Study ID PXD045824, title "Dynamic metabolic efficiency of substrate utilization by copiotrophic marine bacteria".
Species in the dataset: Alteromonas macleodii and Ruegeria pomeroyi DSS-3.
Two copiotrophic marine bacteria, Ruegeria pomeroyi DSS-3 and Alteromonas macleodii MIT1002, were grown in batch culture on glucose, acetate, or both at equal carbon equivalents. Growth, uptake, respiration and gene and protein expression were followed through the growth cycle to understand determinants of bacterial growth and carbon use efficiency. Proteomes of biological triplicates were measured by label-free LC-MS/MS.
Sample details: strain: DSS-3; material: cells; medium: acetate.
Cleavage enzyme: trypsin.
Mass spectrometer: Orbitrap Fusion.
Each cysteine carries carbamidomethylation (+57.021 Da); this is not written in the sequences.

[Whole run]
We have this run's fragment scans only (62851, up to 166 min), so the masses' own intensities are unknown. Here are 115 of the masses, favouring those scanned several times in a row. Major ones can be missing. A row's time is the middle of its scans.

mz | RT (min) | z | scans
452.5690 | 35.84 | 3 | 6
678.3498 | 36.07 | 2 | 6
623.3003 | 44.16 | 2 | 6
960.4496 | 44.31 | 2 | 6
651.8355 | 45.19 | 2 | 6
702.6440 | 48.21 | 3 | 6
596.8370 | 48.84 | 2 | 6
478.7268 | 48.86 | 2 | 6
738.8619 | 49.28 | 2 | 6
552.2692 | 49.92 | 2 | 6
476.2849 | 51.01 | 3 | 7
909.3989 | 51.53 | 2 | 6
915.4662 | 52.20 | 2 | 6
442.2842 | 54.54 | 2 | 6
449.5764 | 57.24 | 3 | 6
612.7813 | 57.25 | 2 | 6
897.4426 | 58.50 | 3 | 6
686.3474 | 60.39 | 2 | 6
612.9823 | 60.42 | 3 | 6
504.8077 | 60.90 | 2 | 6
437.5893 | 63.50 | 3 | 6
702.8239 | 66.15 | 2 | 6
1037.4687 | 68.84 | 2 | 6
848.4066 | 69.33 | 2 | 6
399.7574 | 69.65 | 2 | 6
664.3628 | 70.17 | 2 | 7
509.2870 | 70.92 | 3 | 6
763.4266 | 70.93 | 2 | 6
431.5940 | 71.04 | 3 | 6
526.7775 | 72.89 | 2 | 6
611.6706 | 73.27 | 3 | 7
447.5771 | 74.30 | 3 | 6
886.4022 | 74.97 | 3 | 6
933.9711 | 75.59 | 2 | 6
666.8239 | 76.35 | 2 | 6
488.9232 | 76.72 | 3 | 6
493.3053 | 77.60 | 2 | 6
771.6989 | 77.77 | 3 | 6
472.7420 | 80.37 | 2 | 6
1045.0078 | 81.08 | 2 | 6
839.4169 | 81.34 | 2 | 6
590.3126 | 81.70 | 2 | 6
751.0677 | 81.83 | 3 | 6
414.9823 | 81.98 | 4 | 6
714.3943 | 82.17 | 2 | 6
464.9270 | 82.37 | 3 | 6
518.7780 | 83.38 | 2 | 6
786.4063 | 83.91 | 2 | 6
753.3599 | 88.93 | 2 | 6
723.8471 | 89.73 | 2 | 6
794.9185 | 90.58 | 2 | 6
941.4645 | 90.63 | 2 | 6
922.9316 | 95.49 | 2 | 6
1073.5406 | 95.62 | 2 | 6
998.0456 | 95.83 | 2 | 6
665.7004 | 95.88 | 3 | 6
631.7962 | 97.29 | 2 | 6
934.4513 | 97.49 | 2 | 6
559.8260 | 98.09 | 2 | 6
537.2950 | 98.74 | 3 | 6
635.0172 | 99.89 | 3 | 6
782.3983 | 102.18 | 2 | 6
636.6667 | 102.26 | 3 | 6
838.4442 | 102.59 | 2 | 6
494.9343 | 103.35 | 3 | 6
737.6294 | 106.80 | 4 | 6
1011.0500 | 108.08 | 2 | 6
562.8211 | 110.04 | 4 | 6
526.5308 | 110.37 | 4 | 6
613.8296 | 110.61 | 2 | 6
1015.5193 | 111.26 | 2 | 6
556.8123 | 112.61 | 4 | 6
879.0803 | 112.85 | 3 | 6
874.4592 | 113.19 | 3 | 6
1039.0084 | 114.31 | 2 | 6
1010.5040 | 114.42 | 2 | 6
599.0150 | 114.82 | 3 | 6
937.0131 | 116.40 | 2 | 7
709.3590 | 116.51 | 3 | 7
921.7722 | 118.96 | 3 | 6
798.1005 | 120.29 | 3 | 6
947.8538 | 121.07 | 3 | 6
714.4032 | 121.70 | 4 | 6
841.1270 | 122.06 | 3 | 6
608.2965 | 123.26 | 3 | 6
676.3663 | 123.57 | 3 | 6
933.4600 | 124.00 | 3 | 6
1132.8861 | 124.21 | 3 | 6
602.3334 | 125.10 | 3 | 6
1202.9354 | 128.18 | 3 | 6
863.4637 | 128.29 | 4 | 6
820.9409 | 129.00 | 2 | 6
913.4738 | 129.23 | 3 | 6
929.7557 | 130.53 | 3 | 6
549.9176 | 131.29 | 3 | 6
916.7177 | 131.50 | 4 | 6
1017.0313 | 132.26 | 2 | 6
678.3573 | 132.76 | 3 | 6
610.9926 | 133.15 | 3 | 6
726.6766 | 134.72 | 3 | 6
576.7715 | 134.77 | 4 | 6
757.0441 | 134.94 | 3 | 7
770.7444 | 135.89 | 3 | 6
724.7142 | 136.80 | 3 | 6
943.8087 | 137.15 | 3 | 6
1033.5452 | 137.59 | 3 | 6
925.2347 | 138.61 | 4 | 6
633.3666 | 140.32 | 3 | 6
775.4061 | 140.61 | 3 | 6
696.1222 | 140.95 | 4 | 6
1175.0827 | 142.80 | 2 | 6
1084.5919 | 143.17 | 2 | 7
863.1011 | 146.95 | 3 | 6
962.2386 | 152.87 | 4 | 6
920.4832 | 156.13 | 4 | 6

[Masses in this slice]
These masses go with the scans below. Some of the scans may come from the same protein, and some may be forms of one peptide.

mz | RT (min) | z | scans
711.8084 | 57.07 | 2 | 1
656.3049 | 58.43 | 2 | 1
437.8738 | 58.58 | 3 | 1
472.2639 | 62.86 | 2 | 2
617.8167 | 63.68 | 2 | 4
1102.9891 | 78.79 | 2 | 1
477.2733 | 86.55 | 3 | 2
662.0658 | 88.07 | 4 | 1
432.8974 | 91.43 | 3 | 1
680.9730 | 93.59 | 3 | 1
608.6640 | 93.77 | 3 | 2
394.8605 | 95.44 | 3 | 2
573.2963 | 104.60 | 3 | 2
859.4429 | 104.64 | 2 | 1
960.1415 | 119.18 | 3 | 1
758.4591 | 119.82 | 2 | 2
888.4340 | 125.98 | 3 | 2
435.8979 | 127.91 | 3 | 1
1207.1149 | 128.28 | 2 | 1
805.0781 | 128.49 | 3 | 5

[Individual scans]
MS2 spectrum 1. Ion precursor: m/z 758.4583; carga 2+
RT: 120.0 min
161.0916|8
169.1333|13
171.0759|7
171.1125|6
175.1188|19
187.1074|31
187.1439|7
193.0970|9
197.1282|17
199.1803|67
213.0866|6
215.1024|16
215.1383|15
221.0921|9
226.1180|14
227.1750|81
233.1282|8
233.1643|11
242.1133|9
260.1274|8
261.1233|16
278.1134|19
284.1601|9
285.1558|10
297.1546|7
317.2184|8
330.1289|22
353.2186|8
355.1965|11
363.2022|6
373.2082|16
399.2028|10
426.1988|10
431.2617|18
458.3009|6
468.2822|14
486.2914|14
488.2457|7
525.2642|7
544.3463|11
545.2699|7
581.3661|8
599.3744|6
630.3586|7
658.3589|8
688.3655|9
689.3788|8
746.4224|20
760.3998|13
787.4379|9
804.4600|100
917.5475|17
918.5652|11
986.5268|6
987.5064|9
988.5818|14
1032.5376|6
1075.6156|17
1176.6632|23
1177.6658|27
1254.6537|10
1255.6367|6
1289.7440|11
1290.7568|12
Interpreted peaks: {"317.2184": "y3 +GIK", "431.2617": "y4 +N", "544.3463": "y5 +I", "804.4600": "y7 +PY", "917.5475": "y8 +I", "988.5818": "y9 +A", "1075.6156": "y10 +S", "1176.6632": "y11 +T", "1289.7440": "y12 +I", "227.1750": "b2 +IL", "599.3744": "b6", "787.4379": "y7-17", "581.3661": "b6-18", "199.1803": "a2", "171.1125": "int. GI", "187.1439": "int. IT-28", "197.1282": "int. IT-18", "215.1383": "int. IT", "233.1282": "int. PY-28", "261.1233": "int. PY", "285.1558": "int. ING", "373.2082": "int. ITSA", "545.2699": "int. PYING", "658.3589": "int. PYINGI", "1177.6658": "y11 13C", "1290.7568": "y12 13C"}
Rank 1: ILITSAIPYINGIK - 0.99
From: Methionine--tRNA ligase (metG, Q5LTL1)

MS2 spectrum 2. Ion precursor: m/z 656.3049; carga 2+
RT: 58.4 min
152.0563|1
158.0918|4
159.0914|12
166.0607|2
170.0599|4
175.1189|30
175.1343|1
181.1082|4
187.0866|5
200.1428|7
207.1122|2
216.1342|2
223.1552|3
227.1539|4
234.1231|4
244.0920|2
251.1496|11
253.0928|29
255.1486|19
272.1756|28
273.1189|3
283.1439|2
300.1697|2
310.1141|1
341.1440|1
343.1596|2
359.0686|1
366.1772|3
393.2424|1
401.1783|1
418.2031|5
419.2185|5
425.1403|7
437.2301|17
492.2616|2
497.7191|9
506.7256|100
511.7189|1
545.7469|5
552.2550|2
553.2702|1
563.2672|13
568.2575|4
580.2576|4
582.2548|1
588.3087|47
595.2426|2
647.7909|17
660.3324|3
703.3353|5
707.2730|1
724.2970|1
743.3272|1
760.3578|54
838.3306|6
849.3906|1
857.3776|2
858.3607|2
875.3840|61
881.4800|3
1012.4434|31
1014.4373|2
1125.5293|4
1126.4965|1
Interpreted peaks: {"175.1189": "y1 +R", "418.2031": "y3 +QD", "588.3087": "y5 +GL", "703.3353": "y6 +D", "760.3578": "y7 +G", "875.3840": "y8 +D", "1012.4434": "y9 +H", "506.7256": "y9^2+", "1125.5293": "y10 +L", "563.2672": "y10^2+", "300.1697": "b2 +WL", "437.2301": "b3 +H", "552.2550": "b4 +D", "724.2970": "b6 +GD", "158.0918": "y1-17", "273.1189": "y2-17", "401.1783": "y3-17", "743.3272": "y7-17", "857.3776": "y8-18", "858.3607": "y8-17", "497.7191": "y9-18^2+", "419.2185": "b3-18", "272.1756": "a2", "647.7909": "precursor-17^2+", "223.1552": "int. LH-28", "244.0920": "int. QD", "251.1496": "int. LH", "253.0928": "int. HD", "310.1141": "int. HDG", "343.1596": "int. GDGL", "366.1772": "int. LHD", "425.1403": "int. HDGD", "159.0914": "immonium W"}
Rank 1: WLHDGDGLQDR - 0.99
From: Methionine--tRNA ligase (metG, Q5LTL1)

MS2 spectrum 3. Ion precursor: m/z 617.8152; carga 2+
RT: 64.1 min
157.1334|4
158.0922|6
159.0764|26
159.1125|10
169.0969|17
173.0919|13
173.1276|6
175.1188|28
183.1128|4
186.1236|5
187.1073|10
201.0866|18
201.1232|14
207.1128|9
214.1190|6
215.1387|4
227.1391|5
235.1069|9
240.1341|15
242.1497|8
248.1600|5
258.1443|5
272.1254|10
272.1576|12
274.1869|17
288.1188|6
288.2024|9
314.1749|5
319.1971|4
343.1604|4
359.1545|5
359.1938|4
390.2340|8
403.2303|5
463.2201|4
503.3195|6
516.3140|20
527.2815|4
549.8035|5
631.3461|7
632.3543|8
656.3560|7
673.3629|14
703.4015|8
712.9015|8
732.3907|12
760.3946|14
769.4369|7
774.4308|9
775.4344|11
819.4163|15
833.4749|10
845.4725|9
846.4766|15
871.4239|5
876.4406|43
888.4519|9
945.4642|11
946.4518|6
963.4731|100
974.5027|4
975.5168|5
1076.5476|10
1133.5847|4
Interpreted peaks: {"175.1188": "y1 +R", "274.1869": "y2 +V", "403.2303": "y3 +E", "516.3140": "y4 +L", "631.3461": "y5 +D", "732.3907": "y6 +T", "819.4163": "y7 +S", "876.4406": "y8 +G", "963.4731": "y9 +S", "1076.5476": "y10 +I", "159.0764": "b2 +SA", "272.1576": "b3 +I", "359.1938": "b4 +S", "158.0922": "y1-17", "945.4642": "y9-18", "946.4518": "y9-17", "173.1276": "int. IS-28", "183.1128": "int. IS-18", "201.1232": "int. IS"}
Rank 1: SAISGSTDLEVR - 0.99
From: Methionine--tRNA ligase (metG, Q5LTL1)
Probably co-isolated: VSAEAAAEIAATK/2 at m/z 616.33, with b2 187.1073, y2 248.1600, b3 258.1443, y3 319.1971, y4 390.2340, y5 503.3195, y7 703.4015, y8 774.4308, y9 845.4725

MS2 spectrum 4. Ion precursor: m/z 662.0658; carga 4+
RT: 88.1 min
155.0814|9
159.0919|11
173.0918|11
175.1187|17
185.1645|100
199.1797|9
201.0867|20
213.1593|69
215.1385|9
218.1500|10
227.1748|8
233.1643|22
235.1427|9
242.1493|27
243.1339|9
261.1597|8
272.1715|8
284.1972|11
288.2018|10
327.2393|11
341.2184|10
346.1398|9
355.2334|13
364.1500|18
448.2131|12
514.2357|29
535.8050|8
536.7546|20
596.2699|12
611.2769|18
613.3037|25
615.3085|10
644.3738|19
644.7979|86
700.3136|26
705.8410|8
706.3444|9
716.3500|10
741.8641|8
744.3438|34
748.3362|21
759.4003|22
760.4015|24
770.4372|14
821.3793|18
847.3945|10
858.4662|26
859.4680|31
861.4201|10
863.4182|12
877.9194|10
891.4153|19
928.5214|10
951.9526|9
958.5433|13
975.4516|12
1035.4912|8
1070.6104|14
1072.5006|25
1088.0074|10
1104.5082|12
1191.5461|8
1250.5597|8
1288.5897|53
Interpreted peaks: {"218.1500": "y2 +AK", "770.4372": "y8", "928.5214": "y10 +GT", "705.8410": "y14^2+", "821.3793": "y16^2+ +CA", "877.9194": "y17^2+ +L", "863.4182": "y24^3+", "514.2357": "b5", "613.3037": "b6 +V", "744.3438": "b7 +M", "891.4153": "b8 +F", "596.2699": "b6-17", "716.3500": "a7", "706.3444": "y14^2+ 13C"}
Rank 1: GRGNEVMFLCATDEHGTPAELAAAK - 0.90
From: Methionine--tRNA ligase (metG, Q5LTL1)
Probably co-isolated: LVAGLLEPSGGEIHYSGER/3 at m/z 662.01, with y1 175.1187, b2 213.1593, b3 284.1972, b4 341.2184, y4 448.2131, y5 611.2769, y6 748.3362, y7 861.4201, y10 1104.5082, y12 1288.5897

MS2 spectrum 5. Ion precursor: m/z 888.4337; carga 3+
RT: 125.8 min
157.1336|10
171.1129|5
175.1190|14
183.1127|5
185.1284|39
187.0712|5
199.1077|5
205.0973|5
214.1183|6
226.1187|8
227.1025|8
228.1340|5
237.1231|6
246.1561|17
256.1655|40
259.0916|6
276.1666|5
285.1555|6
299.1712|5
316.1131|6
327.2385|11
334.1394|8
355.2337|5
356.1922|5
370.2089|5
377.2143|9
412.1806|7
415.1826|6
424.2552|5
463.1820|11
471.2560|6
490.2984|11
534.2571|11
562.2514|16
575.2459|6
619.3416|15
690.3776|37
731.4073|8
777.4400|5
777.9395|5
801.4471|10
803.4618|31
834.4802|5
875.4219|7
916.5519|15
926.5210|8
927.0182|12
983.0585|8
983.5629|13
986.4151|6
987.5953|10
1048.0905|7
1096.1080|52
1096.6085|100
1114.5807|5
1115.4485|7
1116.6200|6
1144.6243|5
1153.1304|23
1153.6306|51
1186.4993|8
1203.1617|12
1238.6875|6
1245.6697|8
Interpreted peaks: {"175.1190": "y1 +R", "276.1666": "y2 +T", "377.2143": "y3 +T", "490.2984": "y4 +L", "619.3416": "y5 +E", "690.3776": "y6 +A", "803.4618": "y7 +I", "916.5519": "y8 +L", "1116.6200": "y10 +EA", "1245.6697": "y11 +E", "205.0973": "b2 +FG", "334.1394": "b3 +E", "463.1820": "b4 +E", "562.2514": "b5 +V", "534.2571": "a5", "316.1131": "int. GEE", "412.1806": "int. GPQE", "415.1826": "int. GEEV", "575.2459": "int. PEGGAY"}
Rank 1: FGEEVPEGGAYGPQEEALIAELTTR - 0.99
From: Methionine--tRNA ligase (metG, Q5LTL1)

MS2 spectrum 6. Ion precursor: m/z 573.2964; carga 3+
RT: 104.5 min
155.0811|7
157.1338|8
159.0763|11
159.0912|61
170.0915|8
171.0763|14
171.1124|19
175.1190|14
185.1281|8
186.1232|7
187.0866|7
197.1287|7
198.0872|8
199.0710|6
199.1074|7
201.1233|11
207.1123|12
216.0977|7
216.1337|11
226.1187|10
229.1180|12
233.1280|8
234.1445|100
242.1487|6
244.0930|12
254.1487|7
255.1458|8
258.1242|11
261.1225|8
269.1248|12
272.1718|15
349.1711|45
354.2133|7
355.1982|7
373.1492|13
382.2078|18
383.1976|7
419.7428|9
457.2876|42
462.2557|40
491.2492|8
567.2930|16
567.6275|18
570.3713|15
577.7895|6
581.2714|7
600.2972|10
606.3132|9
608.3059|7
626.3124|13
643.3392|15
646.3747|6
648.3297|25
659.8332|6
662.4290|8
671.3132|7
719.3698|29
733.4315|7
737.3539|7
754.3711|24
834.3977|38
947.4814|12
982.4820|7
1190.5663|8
Interpreted peaks: {"234.1445": "y2 +SK", "349.1711": "y3 +D", "462.2557": "y4 +I", "648.3297": "y5 +W", "719.3698": "y6 +A", "834.3977": "y7 +D", "947.4814": "y8 +L", "1190.5663": "y10 +DQ", "659.8332": "y11^2+ +K", "216.0977": "b2 +QS", "643.3392": "b6", "216.1337": "y2-18", "198.0872": "b2-18", "199.0710": "b2-17", "269.1248": "b3-18", "382.2078": "b4-18", "626.3124": "b6-17", "754.3711": "b7-17", "982.4820": "b9-17", "491.2492": "b9-18^2+", "567.2930": "precursor-18^3+", "157.1338": "int. AL-28", "159.0763": "int. SA", "185.1281": "int. AL", "201.1233": "int. LD-28", "229.1180": "int. LD", "242.1487": "int. QL", "244.0930": "int. DQ", "258.1242": "int. AW", "373.1492": "int. DAW", "159.0912": "immonium W", "567.6275": "precursor-18^3+ 13C"}
Rank 1: QSALKDQLDAWIDSK - 0.99
From: Methionine--tRNA ligase (metG, Q5LTL1)

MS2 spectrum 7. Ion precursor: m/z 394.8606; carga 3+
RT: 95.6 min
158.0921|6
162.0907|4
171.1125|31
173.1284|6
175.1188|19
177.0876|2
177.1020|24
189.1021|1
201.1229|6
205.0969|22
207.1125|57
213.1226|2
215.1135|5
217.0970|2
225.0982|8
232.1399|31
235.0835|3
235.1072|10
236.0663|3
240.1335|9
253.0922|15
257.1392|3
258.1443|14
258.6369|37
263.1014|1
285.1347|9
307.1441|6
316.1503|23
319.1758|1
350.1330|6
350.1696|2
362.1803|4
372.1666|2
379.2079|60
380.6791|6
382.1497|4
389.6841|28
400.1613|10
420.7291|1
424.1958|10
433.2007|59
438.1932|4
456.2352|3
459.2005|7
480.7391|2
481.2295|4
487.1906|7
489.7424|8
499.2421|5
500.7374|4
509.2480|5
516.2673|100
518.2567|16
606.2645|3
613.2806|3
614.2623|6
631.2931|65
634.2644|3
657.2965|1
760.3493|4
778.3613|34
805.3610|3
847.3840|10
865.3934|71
Interpreted peaks: {"175.1188": "y1 +R", "232.1399": "y2 +G", "379.2079": "y3 +F", "516.2673": "y4 +H", "258.6369": "y4^2+", "631.2931": "y5 +D", "316.1503": "y5^2+", "778.3613": "y6 +F", "389.6841": "y6^2+", "865.3934": "y7 +S", "433.2007": "y7^2+", "489.7424": "y8^2+ +L", "518.2567": "y9^2+ +G", "205.0969": "b2 +FG", "158.0921": "y1-17", "215.1135": "y2-17", "362.1803": "y3-17", "499.2421": "y4-17", "613.2806": "y5-18", "614.2623": "y5-17", "307.1441": "y5-18^2+", "760.3493": "y6-18", "380.6791": "y6-18^2+", "847.3840": "y7-18", "424.1958": "y7-18^2+", "480.7391": "y8-18^2+", "481.2295": "y8-17^2+", "509.2480": "y9-18^2+", "177.1020": "a2", "171.1125": "int. GL", "173.1284": "int. LS-28", "201.1229": "int. LS", "207.1125": "int. SF-28", "217.0970": "int. SF-18", "225.0982": "int. DH-28", "235.1072": "int. SF", "240.1335": "int. GLS-18", "253.0922": "int. DH", "257.1392": "int. HF-28", "258.1443": "int. GLS", "263.1014": "int. FD", "285.1347": "int. HF", "350.1330": "int. SFD", "400.1613": "int. FDH", "487.1906": "int. SFDH"}
Rank 1: FGLSFDHFGR - 0.99
From: Methionine--tRNA ligase (metG, Q5LTL1)

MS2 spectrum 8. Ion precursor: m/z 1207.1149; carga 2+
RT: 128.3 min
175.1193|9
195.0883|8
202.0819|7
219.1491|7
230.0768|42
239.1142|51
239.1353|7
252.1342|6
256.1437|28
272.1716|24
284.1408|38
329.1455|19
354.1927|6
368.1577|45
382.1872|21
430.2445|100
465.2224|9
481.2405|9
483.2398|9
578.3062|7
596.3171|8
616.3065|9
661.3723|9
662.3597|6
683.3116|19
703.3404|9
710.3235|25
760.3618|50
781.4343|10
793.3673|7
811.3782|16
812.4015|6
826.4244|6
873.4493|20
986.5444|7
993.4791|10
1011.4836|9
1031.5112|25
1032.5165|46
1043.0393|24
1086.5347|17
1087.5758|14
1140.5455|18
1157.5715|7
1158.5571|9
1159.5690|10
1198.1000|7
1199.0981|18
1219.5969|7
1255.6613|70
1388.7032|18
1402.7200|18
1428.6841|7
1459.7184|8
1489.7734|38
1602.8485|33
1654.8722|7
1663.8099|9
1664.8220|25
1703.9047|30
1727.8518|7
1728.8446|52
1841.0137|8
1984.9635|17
Interpreted peaks: {"430.2445": "y3 +PWK", "616.3065": "y5 +GE", "703.3404": "y6 +S", "760.3618": "y7 +G", "873.4493": "y8 +I", "986.5444": "y9 +L", "1087.5758": "y10 +T", "1255.6613": "y12 +PA", "1402.7200": "y13 +F", "1489.7734": "y14 +S", "1602.8485": "y15 +L", "1703.9047": "y16 +T", "1043.0393": "y19^2+ +PFH", "230.0768": "b2 +DN", "329.1455": "b3 +V", "710.3235": "b6 +PFH", "811.3782": "b7 +T", "1011.4836": "b9 +LS", "1158.5571": "b10 +F", "793.3673": "b7-18", "993.4791": "b9-18", "1140.5455": "b10-18", "1032.5165": "b20-17^2+", "202.0819": "a2", "1198.1000": "precursor-18^2+", "239.1142": "int. HT", "256.1437": "int. PW-28", "284.1408": "int. PW", "382.1872": "int. PFH", "596.3171": "int. PFHTL", "1159.5690": "b10 13C"}
Rank 1: DNVPFHTLSFPATLIGSGEPWK - 0.99
From: Methionine--tRNA ligase (metG, Q5LTL1)

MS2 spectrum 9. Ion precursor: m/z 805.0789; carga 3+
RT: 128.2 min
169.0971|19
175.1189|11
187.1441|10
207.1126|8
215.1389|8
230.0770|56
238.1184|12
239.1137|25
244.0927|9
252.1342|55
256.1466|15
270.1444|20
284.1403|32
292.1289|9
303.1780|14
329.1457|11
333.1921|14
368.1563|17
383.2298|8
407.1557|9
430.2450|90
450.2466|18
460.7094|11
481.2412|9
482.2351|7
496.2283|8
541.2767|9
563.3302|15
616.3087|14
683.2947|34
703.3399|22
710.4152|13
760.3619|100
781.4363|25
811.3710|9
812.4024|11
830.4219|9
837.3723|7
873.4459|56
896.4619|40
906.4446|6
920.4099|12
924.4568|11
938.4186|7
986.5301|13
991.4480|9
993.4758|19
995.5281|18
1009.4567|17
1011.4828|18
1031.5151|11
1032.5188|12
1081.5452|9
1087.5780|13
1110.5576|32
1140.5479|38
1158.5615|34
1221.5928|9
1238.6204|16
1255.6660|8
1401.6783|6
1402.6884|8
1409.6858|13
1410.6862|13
Same neutral mass as scan 8, at another charge and at about the same time. The peaks in common include scan 8's y3, y5, y6, y7, y8, y9, y10 and y12.
Interpreted peaks: {"333.1921": "y2 +WK", "430.2450": "y3 +P", "616.3087": "y5 +GE", "703.3399": "y6 +S", "760.3619": "y7 +G", "873.4459": "y8 +I", "986.5301": "y9 +L", "1087.5780": "y10 +T", "1255.6660": "y12 +PA", "230.0770": "b2 +DN", "329.1457": "b3 +V", "811.3710": "b7", "924.4568": "b8 +L", "1011.4828": "b9 +S", "1158.5615": "b10 +F", "207.1126": "y3-17^2+", "541.2767": "y4-18", "906.4446": "b8-18", "993.4758": "b9-18", "1140.5479": "b10-18", "1409.6858": "b13-18", "169.0971": "int. PA", "187.1441": "int. TL-28", "215.1389": "int. TL", "252.1342": "int. PAT-18", "256.1466": "int. PW-28", "270.1444": "int. PAT", "284.1403": "int. PW", "383.2298": "int. PATL", "1410.6862": "b13-18 13C"}
Rank 1: DNVPFHTLSFPATLIGSGEPWK - 0.99
From: Methionine--tRNA ligase (metG, Q5LTL1)
Probably co-isolated: THELSDPGTAYQDVDAFLFGAR/3 at m/z 804.05, with y1 175.1189, b2 239.1137, y3 303.1780, b3 368.1563, y4 450.2466, b4 481.2412, y5 563.3302, b6 683.2947, y7 781.4363, b8 837.3723, y8 896.4619, b9 938.4186, y9 995.5281, b10 1009.4567, y10 1110.5576, y11 1238.6204, y12 1401.6783

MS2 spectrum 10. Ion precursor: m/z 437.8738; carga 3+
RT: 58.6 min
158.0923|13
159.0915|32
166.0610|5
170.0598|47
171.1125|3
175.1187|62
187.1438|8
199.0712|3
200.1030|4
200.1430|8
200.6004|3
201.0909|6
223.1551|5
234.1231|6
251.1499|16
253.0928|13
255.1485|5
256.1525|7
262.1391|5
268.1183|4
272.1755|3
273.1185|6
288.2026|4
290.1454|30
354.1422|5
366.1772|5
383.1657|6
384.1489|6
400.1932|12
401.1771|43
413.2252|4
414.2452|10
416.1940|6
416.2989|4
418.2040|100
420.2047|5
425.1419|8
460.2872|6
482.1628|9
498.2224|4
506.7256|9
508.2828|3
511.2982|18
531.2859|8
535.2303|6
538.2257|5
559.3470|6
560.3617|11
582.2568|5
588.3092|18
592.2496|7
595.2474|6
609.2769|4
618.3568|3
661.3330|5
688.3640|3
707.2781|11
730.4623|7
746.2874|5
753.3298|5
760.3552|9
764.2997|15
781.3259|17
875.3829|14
Same neutral mass as scan 2, in a different charge state and at about the same time. The peaks in common include that scan's y1, y3, y5, y7, y8 and y9^2+.
Interpreted peaks: {"175.1187": "y1 +R", "290.1454": "y2 +D", "418.2040": "y3 +Q", "531.2859": "y4 +L", "588.3092": "y5 +G", "760.3552": "y7 +GD", "875.3829": "y8 +D", "506.7256": "y9^2+ +H", "609.2769": "b5", "781.3259": "b7 +DG", "158.0923": "y1-17", "273.1185": "y2-17", "400.1932": "y3-18", "401.1771": "y3-17", "200.6004": "y3-18^2+", "201.0909": "y3-17^2+", "272.1755": "a2", "753.3298": "a7", "171.1125": "int. GL", "223.1551": "int. LH-28", "251.1499": "int. LH", "253.0928": "int. HD", "366.1772": "int. LHD", "425.1419": "int. HDGD", "159.0915": "immonium W"}
Rank 1: WLHDGDGLQDR - 0.99
From: Methionine--tRNA ligase (metG, Q5LTL1)

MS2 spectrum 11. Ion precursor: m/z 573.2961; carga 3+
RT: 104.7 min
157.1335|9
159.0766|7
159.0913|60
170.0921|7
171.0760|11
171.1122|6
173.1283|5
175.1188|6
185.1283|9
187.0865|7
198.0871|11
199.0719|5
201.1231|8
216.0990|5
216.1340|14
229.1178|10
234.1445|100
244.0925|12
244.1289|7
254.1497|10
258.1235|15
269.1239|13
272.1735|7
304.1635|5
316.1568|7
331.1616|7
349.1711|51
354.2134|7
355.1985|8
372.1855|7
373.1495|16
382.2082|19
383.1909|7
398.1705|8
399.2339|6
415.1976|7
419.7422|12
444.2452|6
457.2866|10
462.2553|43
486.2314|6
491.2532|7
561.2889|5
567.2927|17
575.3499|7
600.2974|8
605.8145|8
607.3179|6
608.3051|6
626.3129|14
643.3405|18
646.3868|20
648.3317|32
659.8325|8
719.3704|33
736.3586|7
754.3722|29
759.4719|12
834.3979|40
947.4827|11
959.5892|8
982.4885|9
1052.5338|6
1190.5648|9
Same precursor as scan 6 and at about the same time. The peaks in common include that scan's y3, y4, y5, y6, y7, y8, y10 and y11^2+.
Interpreted peaks: {"234.1445": "y2 +SK", "349.1711": "y3 +D", "462.2553": "y4 +I", "648.3317": "y5 +W", "719.3704": "y6 +A", "834.3979": "y7 +D", "947.4827": "y8 +L", "1190.5648": "y10 +DQ", "659.8325": "y11^2+ +K", "216.0990": "b2 +QS", "643.3405": "b6", "216.1340": "y2-18", "331.1616": "y3-18", "444.2452": "y4-18", "316.1568": "y5-17^2+", "198.0871": "b2-18", "199.0719": "b2-17", "269.1239": "b3-18", "382.2082": "b4-18", "383.1909": "b4-17", "626.3129": "b6-17", "754.3722": "b7-17", "982.4885": "b9-17", "491.2532": "b9-18^2+", "1052.5338": "b10-18", "567.2927": "precursor-18^3+", "157.1335": "int. AL-28", "159.0766": "int. SA", "185.1283": "int. AL", "201.1231": "int. LD-28", "229.1178": "int. LD", "244.0925": "int. DQ", "244.1289": "int. KD", "258.1235": "int. AW", "372.1855": "int. KDQ", "373.1495": "int. DAW", "415.1976": "int. WID", "486.2314": "int. LDAW", "159.0913": "immonium W"}
Rank 1: QSALKDQLDAWIDSK - 0.99
From: Methionine--tRNA ligase (metG, Q5LTL1)

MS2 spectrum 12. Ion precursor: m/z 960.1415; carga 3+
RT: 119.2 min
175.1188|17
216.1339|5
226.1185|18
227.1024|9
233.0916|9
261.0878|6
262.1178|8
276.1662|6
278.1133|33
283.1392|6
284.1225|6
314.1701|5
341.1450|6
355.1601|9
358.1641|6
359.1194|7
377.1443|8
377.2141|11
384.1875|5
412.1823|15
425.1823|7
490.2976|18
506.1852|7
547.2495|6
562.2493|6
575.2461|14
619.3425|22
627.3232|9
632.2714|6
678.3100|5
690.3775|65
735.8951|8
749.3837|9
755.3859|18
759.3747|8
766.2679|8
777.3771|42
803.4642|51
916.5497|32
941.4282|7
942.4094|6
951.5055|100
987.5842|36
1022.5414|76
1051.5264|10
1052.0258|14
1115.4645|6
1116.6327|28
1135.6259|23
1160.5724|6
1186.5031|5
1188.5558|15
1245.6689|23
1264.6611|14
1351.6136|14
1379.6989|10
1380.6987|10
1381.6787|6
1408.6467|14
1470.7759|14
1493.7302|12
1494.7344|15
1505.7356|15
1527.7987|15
Compared with scan 5, the neutral mass is about 215.12 Da heavier. The peaks in common include that scan's y3, y4, y5, y6, y7, y8, y10 and y11. Moved by the same mass: that scan's b4 to 678.3100 (b6 here), b5 to 777.3771 (b7 here).
Interpreted peaks: {"175.1188": "y1 +R", "276.1662": "y2 +T", "377.2141": "y3 +T", "490.2976": "y4 +L", "619.3425": "y5 +E", "690.3775": "y6 +A", "803.4642": "y7 +I", "916.5497": "y8 +L", "987.5842": "y9 +A", "1116.6327": "y10 +E", "1245.6689": "y11 +E", "1470.7759": "y13 +PQ", "735.8951": "y13^2+", "1527.7987": "y14 +G", "1051.5264": "y20^2+", "216.1339": "b2 +SK", "678.3100": "b6", "777.3771": "b7 +V", "1188.5558": "b12", "1351.6136": "b13 +Y", "1408.6467": "b14 +G", "759.3747": "b7-18", "749.3837": "a7", "226.1185": "int. PQ", "227.1024": "int. PE", "283.1392": "int. GPQ", "284.1225": "int. PEG", "314.1701": "int. EAL", "341.1450": "int. PEGG", "355.1601": "int. PQE", "358.1641": "int. EEV", "412.1823": "int. GPQE", "575.2461": "int. PEGGAY", "1052.0258": "y20^2+ 13C"}
Rank 1: SKFGEEVPEGGAYGPQEEALIAELTTR - 0.99
From: Methionine--tRNA ligase (metG, Q5LTL1)
Probably co-isolated: YNFNDEIAPVGASFFAR/2 at m/z 959.46, with b2 278.1133, b3 425.1823, y5 627.3232, y7 755.3859, y9 951.5055, y10 1022.5414, y11 1135.6259, y12 1264.6611, y13 1379.6989, y14 1493.7302

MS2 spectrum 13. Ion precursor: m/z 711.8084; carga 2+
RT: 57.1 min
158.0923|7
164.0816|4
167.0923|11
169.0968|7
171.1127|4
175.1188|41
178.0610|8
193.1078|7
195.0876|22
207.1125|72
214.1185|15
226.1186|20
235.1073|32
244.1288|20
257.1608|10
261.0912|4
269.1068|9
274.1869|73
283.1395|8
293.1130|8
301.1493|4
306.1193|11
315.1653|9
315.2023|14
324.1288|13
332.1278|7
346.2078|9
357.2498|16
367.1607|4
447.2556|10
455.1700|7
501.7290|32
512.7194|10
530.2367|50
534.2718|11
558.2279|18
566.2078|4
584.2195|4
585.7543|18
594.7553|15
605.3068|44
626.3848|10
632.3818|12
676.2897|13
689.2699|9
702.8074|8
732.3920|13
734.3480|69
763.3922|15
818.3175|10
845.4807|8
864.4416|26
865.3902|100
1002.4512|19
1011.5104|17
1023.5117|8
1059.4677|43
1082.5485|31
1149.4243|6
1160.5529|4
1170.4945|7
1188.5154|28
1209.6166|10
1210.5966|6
Interpreted peaks: {"175.1188": "y1 +R", "274.1869": "y2 +V", "534.2718": "y4 +ME", "605.3068": "y5 +A", "734.3480": "y6 +E", "865.3902": "y7 +M", "1002.4512": "y8 +H", "501.7290": "y8^2+", "1059.4677": "y9 +G", "530.2367": "y9^2+", "1188.5154": "y10 +E", "594.7553": "y10^2+", "676.2897": "y11^2+ +Y", "235.1073": "b2 +AY", "558.2279": "b5 +EGH", "689.2699": "b6 +M", "818.3175": "b7 +E", "1149.4243": "b10 +AME", "158.0923": "y1-17", "257.1608": "y2-17", "1170.4945": "y10-18", "585.7543": "y10-18^2+", "566.2078": "b10-18^2+", "207.1125": "a2", "702.8074": "precursor-18^2+", "167.0923": "int. GH-28", "195.0876": "int. GH", "261.0912": "int. ME", "269.1068": "int. HM", "293.1130": "int. YE", "306.1193": "int. EGH-18", "324.1288": "int. EGH", "332.1278": "int. MEA", "455.1700": "int. EGHM"}
Rank 1: AYEGHMEAMEVR - 0.99
From: Methionine--tRNA ligase (metG, Q5LTL1)

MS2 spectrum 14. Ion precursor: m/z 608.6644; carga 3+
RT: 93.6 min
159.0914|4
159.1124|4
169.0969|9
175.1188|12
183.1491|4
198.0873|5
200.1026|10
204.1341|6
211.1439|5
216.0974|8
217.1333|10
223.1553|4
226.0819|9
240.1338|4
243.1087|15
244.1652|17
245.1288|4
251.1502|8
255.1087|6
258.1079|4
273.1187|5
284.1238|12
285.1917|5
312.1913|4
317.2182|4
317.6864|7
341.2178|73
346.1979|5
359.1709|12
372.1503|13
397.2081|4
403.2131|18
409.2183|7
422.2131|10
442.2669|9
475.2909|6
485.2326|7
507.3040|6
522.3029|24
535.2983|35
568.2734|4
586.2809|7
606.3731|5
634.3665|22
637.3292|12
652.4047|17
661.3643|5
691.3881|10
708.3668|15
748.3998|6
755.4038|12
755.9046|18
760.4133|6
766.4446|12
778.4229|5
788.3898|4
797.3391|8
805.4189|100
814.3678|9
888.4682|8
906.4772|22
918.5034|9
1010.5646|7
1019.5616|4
Interpreted peaks: {"175.1188": "y1 +R", "409.2183": "y3 +YA", "522.3029": "y4 +L", "637.3292": "y5 +D", "708.3668": "y6 +A", "805.4189": "y7 +P", "403.2131": "y7^2+", "918.5034": "y8 +L", "251.1502": "b2 +HL", "422.2131": "b4 +GN", "535.2983": "b5 +L", "634.3665": "b6 +V", "317.6864": "b6^2+", "691.3881": "b7 +G", "346.1979": "b7^2+", "778.4229": "b8 +S", "906.4772": "b9 +Q", "1019.5616": "b10 +L", "788.3898": "y7-17", "760.4133": "b8-18", "888.4682": "b9-18", "223.1553": "a2", "507.3040": "a5", "606.3731": "a6", "169.0969": "int. PA", "183.1491": "int. LP-28", "198.0873": "int. SQ-18", "211.1439": "int. LP", "216.0974": "int. SQ", "255.1087": "int. GSQ-18", "273.1187": "int. GSQ", "284.1238": "int. PAD", "397.2081": "int. LPAD"}
Rank 1: HLGNLVGSQLPADLYAR - 0.99
From: Methionine--tRNA ligase (metG, Q5LTL1)
Probably co-isolated: NQELTNNPFNPLTPPK/3 at m/z 608.64, with b2 243.1087, y2 244.1652, y3 341.2178, b3 372.1503, y4 442.2669, b4 485.2326, b5 586.2809, y6 652.4047, y7 766.4446, b7 814.3678, y9 1010.5646

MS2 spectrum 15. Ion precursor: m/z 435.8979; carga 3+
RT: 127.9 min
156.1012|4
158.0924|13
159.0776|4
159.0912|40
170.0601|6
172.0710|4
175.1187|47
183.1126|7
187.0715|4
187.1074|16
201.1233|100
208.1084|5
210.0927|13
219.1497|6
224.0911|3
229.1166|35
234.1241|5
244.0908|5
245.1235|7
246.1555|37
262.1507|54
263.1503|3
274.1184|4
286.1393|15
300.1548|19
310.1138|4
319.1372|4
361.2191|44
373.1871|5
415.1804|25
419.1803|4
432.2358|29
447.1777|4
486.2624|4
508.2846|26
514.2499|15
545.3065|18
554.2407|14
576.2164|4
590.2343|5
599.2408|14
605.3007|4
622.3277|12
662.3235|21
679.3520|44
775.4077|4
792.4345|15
Interpreted peaks: {"175.1187": "y1 +R", "262.1507": "y2 +S", "361.2191": "y3 +V", "508.2846": "y4 +F", "622.3277": "y5 +N", "679.3520": "y6 +G", "792.4345": "y7 +L", "229.1166": "b2 +DL", "300.1548": "b3 +A", "415.1804": "b4 +D", "514.2499": "b5 +V", "158.0924": "y1-17", "245.1235": "y2-17", "605.3007": "y5-17", "662.3235": "y6-17", "775.4077": "y7-17", "201.1233": "a2", "159.0776": "int. AD-28", "172.0710": "int. GN", "187.0715": "int. AD", "187.1074": "int. VS", "286.1393": "int. ADV", "319.1372": "int. GNF"}
Rank 1: DLADVLGNFVSR - 0.99
From: Methionine--tRNA ligase (metG, Q5LTL1)

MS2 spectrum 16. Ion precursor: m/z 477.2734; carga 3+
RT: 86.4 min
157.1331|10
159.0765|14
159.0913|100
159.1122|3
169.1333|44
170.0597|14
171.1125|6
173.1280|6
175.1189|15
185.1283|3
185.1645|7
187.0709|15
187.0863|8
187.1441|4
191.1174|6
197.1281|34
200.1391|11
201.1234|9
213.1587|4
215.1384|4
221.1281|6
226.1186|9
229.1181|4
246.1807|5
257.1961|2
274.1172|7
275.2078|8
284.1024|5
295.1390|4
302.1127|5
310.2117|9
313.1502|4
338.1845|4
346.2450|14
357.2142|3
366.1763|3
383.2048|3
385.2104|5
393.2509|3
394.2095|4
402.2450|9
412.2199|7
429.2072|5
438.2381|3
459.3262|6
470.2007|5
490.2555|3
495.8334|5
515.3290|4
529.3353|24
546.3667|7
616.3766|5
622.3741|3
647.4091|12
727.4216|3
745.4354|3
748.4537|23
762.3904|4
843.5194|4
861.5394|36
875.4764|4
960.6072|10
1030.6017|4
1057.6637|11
Interpreted peaks: {"275.2078": "y2 +KK", "346.2450": "y3 +A", "459.3262": "y4 +I", "546.3667": "y5 +S", "647.4091": "y6 +T", "748.4537": "y7 +T", "861.5394": "y8 +L", "960.6072": "y9 +V", "1057.6637": "y10 +P", "529.3353": "y10^2+", "622.3741": "y11^2+ +W", "187.0709": "b2 +AD", "470.2007": "b4 +WP", "257.1961": "y2-18", "843.5194": "y8-18", "159.0765": "a2", "157.1331": "int. IA-28", "169.1333": "int. PV-28", "173.1280": "int. SI-28", "185.1283": "int. IA", "185.1645": "int. VL-28", "187.1441": "int. LT-28", "197.1281": "int. PV", "200.1391": "int. AK", "201.1234": "int. SI", "213.1587": "int. VL", "215.1384": "int. LT", "274.1172": "int. DW-28", "302.1127": "int. DW", "310.2117": "int. PVL", "383.2048": "int. WPV", "159.0913": "immonium W"}
Rank 1: ADWPVLTTSIAKK - 0.99
From: Methionine--tRNA ligase (metG, Q5LTL1)

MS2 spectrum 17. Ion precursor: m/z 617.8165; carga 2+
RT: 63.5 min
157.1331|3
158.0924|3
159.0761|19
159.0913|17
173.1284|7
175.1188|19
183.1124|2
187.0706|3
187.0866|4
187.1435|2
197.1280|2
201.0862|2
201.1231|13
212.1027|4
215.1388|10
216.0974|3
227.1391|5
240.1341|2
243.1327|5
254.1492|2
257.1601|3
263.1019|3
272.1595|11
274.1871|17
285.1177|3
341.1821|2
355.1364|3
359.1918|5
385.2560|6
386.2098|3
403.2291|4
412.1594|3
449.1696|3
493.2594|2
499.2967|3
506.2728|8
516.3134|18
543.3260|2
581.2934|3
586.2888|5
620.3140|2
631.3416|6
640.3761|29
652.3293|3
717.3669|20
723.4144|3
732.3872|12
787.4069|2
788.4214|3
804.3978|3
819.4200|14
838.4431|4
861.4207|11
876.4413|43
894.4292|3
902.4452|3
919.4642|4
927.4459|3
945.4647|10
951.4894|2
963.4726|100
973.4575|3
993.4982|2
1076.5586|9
Same precursor as scan 3. Recurring here: that scan's y3, y4, y5, y6, y7, y8, y9 and y10.
Interpreted peaks: {"175.1188": "y1 +R", "274.1871": "y2 +V", "403.2291": "y3 +E", "516.3134": "y4 +L", "631.3416": "y5 +D", "732.3872": "y6 +T", "819.4200": "y7 +S", "876.4413": "y8 +G", "963.4726": "y9 +S", "1076.5586": "y10 +I", "159.0761": "b2 +SA", "272.1595": "b3 +I", "359.1918": "b4 +S", "158.0924": "y1-17", "257.1601": "y2-17", "945.4647": "y9-18", "254.1492": "b3-18", "341.1821": "b4-18", "173.1284": "int. IS-28", "183.1124": "int. IS-18", "201.1231": "int. IS"}
Rank 1: SAISGSTDLEVR - 0.99
From: Methionine--tRNA ligase (metG, Q5LTL1)
Probably co-isolated: EIVNQAAEFSK/2 at m/z 618.32, with b2 243.1327, y5 581.2934, y6 652.3293, y8 894.4292, y9 993.4982

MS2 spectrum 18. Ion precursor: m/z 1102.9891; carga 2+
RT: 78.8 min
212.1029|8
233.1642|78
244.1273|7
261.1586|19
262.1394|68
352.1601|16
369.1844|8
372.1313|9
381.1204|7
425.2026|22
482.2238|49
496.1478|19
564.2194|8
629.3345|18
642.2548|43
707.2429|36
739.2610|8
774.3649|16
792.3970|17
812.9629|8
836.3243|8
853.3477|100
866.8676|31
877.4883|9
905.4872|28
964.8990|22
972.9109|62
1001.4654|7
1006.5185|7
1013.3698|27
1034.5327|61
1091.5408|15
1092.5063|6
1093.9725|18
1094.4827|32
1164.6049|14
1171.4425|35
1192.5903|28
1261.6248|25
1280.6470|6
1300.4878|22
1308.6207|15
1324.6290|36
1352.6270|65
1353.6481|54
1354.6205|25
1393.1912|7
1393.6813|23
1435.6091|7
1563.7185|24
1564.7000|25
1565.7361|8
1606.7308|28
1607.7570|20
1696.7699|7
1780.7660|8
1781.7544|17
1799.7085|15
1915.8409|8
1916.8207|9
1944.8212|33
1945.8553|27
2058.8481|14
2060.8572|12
Interpreted peaks: {"262.1394": "y2 +DK", "425.2026": "y3 +Y", "482.2238": "y4 +G", "642.2548": "y5 +C", "853.3477": "y7 +PN", "1013.3698": "y8 +C", "1171.4425": "y10 +GT", "1300.4878": "y11 +E", "866.8676": "y14^2+ +RYI", "1944.8212": "y16 +PD", "972.9109": "y16^2+", "261.1586": "b2 +FL", "629.3345": "b5 +PDR", "792.3970": "b6 +Y", "905.4872": "b7 +I", "1034.5327": "b8 +E", "1091.5408": "b9 +G", "1192.5903": "b10 +T", "1352.6270": "b11 +C", "1563.7185": "b13 +PN", "1780.7660": "b15 +CG", "2058.8481": "b17 +YD", "244.1273": "y2-18", "739.2610": "y6-17", "836.3243": "y7-17", "233.1642": "a2", "877.4883": "a7", "1164.6049": "a10", "1324.6290": "a11", "1093.9725": "precursor-18^2+", "1094.4827": "precursor-17^2+", "212.1029": "int. PN", "369.1844": "int. PDR", "372.1313": "int. CPN", "381.1204": "int. CGY", "496.1478": "int. CGYD", "707.2429": "int. PNCGYD", "1781.7544": "b15 13C"}
Rank 1: FLPDRYIEGTCPNCGYDK - 0.99
From: Methionine--tRNA ligase (metG, Q5LTL1)

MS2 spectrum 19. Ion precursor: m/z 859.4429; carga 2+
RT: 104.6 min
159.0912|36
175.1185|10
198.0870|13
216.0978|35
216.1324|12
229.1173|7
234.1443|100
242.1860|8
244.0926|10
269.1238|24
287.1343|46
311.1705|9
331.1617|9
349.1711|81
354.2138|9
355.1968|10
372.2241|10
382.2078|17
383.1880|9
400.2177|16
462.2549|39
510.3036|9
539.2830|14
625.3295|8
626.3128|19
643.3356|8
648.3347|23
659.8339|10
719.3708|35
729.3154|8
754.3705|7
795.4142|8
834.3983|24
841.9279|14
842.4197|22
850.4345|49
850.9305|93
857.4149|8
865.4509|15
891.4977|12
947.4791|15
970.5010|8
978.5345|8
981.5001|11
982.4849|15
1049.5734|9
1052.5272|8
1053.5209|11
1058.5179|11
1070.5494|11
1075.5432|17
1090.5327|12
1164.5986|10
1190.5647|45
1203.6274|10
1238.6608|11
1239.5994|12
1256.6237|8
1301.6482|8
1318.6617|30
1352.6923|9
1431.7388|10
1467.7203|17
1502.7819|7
The same neutral mass as scan 6, at another charge and at about the same time. The peaks in common include scan 6's y3, y4, y5, y6, y7, y8, y10 and y11^2+.
Interpreted peaks: {"234.1443": "y2 +SK", "349.1711": "y3 +D", "462.2549": "y4 +I", "648.3347": "y5 +W", "719.3708": "y6 +A", "834.3983": "y7 +D", "947.4791": "y8 +L", "1075.5432": "y9 +Q", "1190.5647": "y10 +D", "1318.6617": "y11 +K", "659.8339": "y11^2+", "1431.7388": "y12 +L", "1502.7819": "y13 +A", "795.4142": "y14^2+ +S", "216.0978": "b2 +QS", "287.1343": "b3 +A", "400.2177": "b4 +L", "643.3356": "b6 +KD", "1070.5494": "b10", "1256.6237": "b11 +W", "216.1324": "y2-18", "331.1617": "y3-18", "1058.5179": "y9-17", "198.0870": "b2-18", "269.1238": "b3-18", "382.2078": "b4-18", "383.1880": "b4-17", "510.3036": "b5-18", "625.3295": "b6-18", "626.3128": "b6-17", "754.3705": "b7-17", "981.5001": "b9-18", "982.4849": "b9-17", "1052.5272": "b10-18", "1053.5209": "b10-17", "1239.5994": "b11-17", "1352.6923": "b12-17", "1467.7203": "b13-17", "372.2241": "a4", "850.4345": "precursor-18^2+", "850.9305": "precursor-17^2+", "229.1173": "int. LD", "242.1860": "int. LK", "244.0926": "int. DQ", "159.0912": "immonium W"}
Rank 1: QSALKDQLDAWIDSK - 0.99
From: Methionine--tRNA ligase (metG, Q5LTL1)

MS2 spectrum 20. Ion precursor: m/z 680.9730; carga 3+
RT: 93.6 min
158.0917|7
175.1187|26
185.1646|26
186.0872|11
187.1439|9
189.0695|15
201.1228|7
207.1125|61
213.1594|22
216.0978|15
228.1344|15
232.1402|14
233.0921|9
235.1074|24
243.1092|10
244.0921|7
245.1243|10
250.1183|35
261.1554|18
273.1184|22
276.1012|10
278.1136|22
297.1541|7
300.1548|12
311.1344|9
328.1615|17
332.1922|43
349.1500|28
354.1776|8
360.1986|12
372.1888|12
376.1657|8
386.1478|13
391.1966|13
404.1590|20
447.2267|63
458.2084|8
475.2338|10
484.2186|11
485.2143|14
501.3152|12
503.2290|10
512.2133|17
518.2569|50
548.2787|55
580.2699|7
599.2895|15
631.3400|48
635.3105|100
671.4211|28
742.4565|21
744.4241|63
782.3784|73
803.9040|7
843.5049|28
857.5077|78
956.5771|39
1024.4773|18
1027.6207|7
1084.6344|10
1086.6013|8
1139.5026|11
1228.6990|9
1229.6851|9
Interpreted peaks: {"175.1187": "y1 +R", "232.1402": "y2 +G", "360.1986": "y3 +Q", "447.2267": "y4 +S", "548.2787": "y5 +T", "635.3105": "y6 +S", "782.3784": "y7 +F", "1024.4773": "y10 +GGQ", "1139.5026": "y11 +D", "235.1074": "b2 +SF", "349.1500": "b3 +N", "512.2133": "b4 +Y", "158.0917": "y1-17", "207.1125": "a2", "484.2186": "a4", "243.1092": "int. GGQ", "273.1184": "int. SQG", "391.1966": "int. NYL"}
Rank 1: SFNYLNYDGGQFSTSQGR - 0.99
From: Methionine--tRNA ligase (metG, Q5LTL1)
Probably co-isolated: MGSGAVLLIADAGGK/2 at m/z 680.37, with b2 189.0695, y3 261.1554, b3 276.1012, y4 332.1922, b5 404.1590, b6 503.2290, y6 518.2569, y7 631.3400, y8 744.4241, y9 857.5077, y10 956.5771, y12 1084.6344

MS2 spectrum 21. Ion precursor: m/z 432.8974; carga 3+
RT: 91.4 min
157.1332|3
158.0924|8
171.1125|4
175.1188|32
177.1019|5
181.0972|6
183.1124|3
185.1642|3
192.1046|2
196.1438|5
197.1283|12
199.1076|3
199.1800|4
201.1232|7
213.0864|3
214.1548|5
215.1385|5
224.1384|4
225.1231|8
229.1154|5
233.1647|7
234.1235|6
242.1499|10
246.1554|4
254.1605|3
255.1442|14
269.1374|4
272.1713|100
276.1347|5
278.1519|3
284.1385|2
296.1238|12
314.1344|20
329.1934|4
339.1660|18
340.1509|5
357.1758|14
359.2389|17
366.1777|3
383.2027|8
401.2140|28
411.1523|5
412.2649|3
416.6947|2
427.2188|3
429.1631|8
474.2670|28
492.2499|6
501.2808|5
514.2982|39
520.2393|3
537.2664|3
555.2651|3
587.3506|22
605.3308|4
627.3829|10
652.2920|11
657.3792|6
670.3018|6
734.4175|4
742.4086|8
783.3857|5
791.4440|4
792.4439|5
Interpreted peaks: {"175.1188": "y1 +R", "272.1713": "y2 +P", "401.2140": "y3 +E", "514.2982": "y4 +I", "627.3829": "y5 +L", "742.4086": "y6 +D", "242.1499": "b2 +QL", "357.1758": "b3 +D", "670.3018": "b6 +PTD", "783.3857": "b7 +L", "158.0924": "y1-17", "254.1605": "y2-18", "255.1442": "y2-17", "383.2027": "y3-18", "192.1046": "y3-18^2+", "224.1384": "b2-18", "225.1231": "b2-17", "339.1660": "b3-18", "340.1509": "b3-17", "537.2664": "b5-18", "652.2920": "b6-18", "214.1548": "a2", "427.2188": "precursor-17^3+", "171.1125": "int. PT-28", "181.0972": "int. PT-18", "199.1076": "int. PT", "213.0864": "int. DP", "296.1238": "int. DPT-18", "314.1344": "int. DPT", "429.1631": "int. DPTD"}
Rank 1: QLDPTDLIEPR - 0.99
From: Methionine--tRNA ligase (metG, Q5LTL1)
Probably co-isolated: AGFLDLAR/2 at m/z 431.74, with y2 246.1554, b3 276.1347, y3 359.2389, y4 474.2670, y5 587.3506, y6 734.4175, y7 791.4440

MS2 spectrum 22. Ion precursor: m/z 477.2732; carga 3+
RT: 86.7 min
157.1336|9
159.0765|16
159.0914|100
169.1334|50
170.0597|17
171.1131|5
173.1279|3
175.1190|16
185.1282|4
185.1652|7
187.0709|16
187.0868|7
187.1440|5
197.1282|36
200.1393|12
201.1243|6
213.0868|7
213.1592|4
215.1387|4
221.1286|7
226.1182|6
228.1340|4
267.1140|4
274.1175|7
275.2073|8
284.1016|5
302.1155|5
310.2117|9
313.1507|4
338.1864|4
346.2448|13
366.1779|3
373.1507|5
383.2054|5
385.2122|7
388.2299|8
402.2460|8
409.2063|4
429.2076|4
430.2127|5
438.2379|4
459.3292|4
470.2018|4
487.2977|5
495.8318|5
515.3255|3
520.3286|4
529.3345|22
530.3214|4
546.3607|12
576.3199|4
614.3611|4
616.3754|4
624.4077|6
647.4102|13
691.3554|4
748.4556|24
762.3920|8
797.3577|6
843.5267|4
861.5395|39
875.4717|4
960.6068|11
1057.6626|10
Same precursor as scan 16 and at about the same time. Shared peaks include that scan's y4, y5, y6, y7, y8, y9, y10 and y10^2+.
Interpreted peaks: {"275.2073": "y2 +KK", "346.2448": "y3 +A", "459.3292": "y4 +I", "546.3607": "y5 +S", "647.4102": "y6 +T", "748.4556": "y7 +T", "861.5395": "y8 +L", "960.6068": "y9 +V", "1057.6626": "y10 +P", "529.3345": "y10^2+", "187.0709": "b2 +AD", "373.1507": "b3 +W", "470.2018": "b4 +P", "843.5267": "y8-18", "520.3286": "y10-18^2+", "159.0765": "a2", "157.1336": "int. IA-28", "169.1334": "int. PV-28", "173.1279": "int. SI-28", "185.1282": "int. IA", "185.1652": "int. VL-28", "187.1440": "int. LT-28", "197.1282": "int. PV", "200.1393": "int. AK", "201.1243": "int. SI", "213.1592": "int. VL", "215.1387": "int. LT", "274.1175": "int. DW-28", "302.1155": "int. DW", "310.2117": "int. PVL", "383.2054": "int. WPV", "159.0914": "immonium W"}
Rank 1: ADWPVLTTSIAKK - 0.99
From: Methionine--tRNA ligase (metG, Q5LTL1)

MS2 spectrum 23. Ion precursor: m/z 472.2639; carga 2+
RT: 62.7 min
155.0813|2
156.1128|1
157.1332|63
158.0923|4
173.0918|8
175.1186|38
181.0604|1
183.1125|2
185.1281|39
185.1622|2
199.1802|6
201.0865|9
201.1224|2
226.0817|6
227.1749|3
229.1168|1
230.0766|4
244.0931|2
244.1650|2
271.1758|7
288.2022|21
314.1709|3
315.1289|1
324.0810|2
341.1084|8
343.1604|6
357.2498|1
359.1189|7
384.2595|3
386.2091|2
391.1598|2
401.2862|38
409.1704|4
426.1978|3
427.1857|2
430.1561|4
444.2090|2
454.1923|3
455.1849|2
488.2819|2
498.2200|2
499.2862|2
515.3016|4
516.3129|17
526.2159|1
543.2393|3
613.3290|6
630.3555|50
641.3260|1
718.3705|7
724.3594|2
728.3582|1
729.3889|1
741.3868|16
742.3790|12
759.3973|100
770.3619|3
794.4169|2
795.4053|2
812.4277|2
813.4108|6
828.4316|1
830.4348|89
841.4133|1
Interpreted peaks: {"175.1186": "y1 +R", "288.2022": "y2 +I", "401.2862": "y3 +L", "516.3129": "y4 +D", "630.3555": "y5 +N", "759.3973": "y6 +E", "830.4348": "y7 +A", "185.1281": "b2 +LA", "314.1709": "b3 +E", "543.2393": "b5 +ND", "158.0923": "y1-17", "271.1758": "y2-17", "384.2595": "y3-17", "499.2862": "y4-17", "613.3290": "y5-17", "741.3868": "y6-18", "812.4277": "y7-18", "813.4108": "y7-17", "526.2159": "b5-17", "157.1332": "a2", "173.0918": "int. AE-28", "199.1802": "int. LI-28", "201.0865": "int. AE", "201.1224": "int. DL-28", "226.0817": "int. EN-18", "227.1749": "int. LI", "229.1168": "int. DL", "230.0766": "int. ND", "244.0931": "int. EN", "315.1289": "int. AEN", "341.1084": "int. END-18", "343.1604": "int. NDL", "359.1189": "int. END", "430.1561": "int. AEND"}
Rank 1: LAENDLIR - 0.99
From: Methionine--tRNA ligase (metG, Q5LTL1)

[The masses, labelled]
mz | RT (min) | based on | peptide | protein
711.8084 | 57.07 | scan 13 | AYEGHMEAMEVR | metG
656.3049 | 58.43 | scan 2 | WLHDGDGLQDR | metG
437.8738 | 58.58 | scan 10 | WLHDGDGLQDR | metG
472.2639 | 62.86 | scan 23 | LAENDLIR | metG
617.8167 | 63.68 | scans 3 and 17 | SAISGSTDLEVR | metG
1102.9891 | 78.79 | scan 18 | FLPDRYIEGTCPNCGYDK | metG
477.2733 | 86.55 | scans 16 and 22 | ADWPVLTTSIAKK | metG
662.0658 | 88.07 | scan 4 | GRGNEVMFLCATDEHGTPAELAAAK | metG
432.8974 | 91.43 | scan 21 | QLDPTDLIEPR | metG
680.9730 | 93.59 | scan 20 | SFNYLNYDGGQFSTSQGR | metG
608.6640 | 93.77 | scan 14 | HLGNLVGSQLPADLYAR | metG
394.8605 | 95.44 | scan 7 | FGLSFDHFGR | metG
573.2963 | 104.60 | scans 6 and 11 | QSALKDQLDAWIDSK | metG
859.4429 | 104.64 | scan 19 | QSALKDQLDAWIDSK | metG
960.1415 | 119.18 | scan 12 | SKFGEEVPEGGAYGPQEEALIAELTTR | metG
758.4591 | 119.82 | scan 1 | ILITSAIPYINGIK | metG
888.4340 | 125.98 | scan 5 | FGEEVPEGGAYGPQEEALIAELTTR | metG
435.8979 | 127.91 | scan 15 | DLADVLGNFVSR | metG
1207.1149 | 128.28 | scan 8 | DNVPFHTLSFPATLIGSGEPWK | metG
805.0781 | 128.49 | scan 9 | DNVPFHTLSFPATLIGSGEPWK | metG

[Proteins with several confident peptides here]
- Scans 1, 2, 3, 4, 5, 6, 7, 8, 9, 10, 11, 12, 13, 14, 15, 16, 17, 18, 19, 20, 21, 22 and 23: 17 peptides of Methionine--tRNA ligase (metG, Q5LTL1). These scans cover residues 4-34, 38-62, 85-94, 111-118, 133-150, 162-184, 193-231, 308-329, 336-353, 397-408, 415-441 and 444-455 of its 572 residues.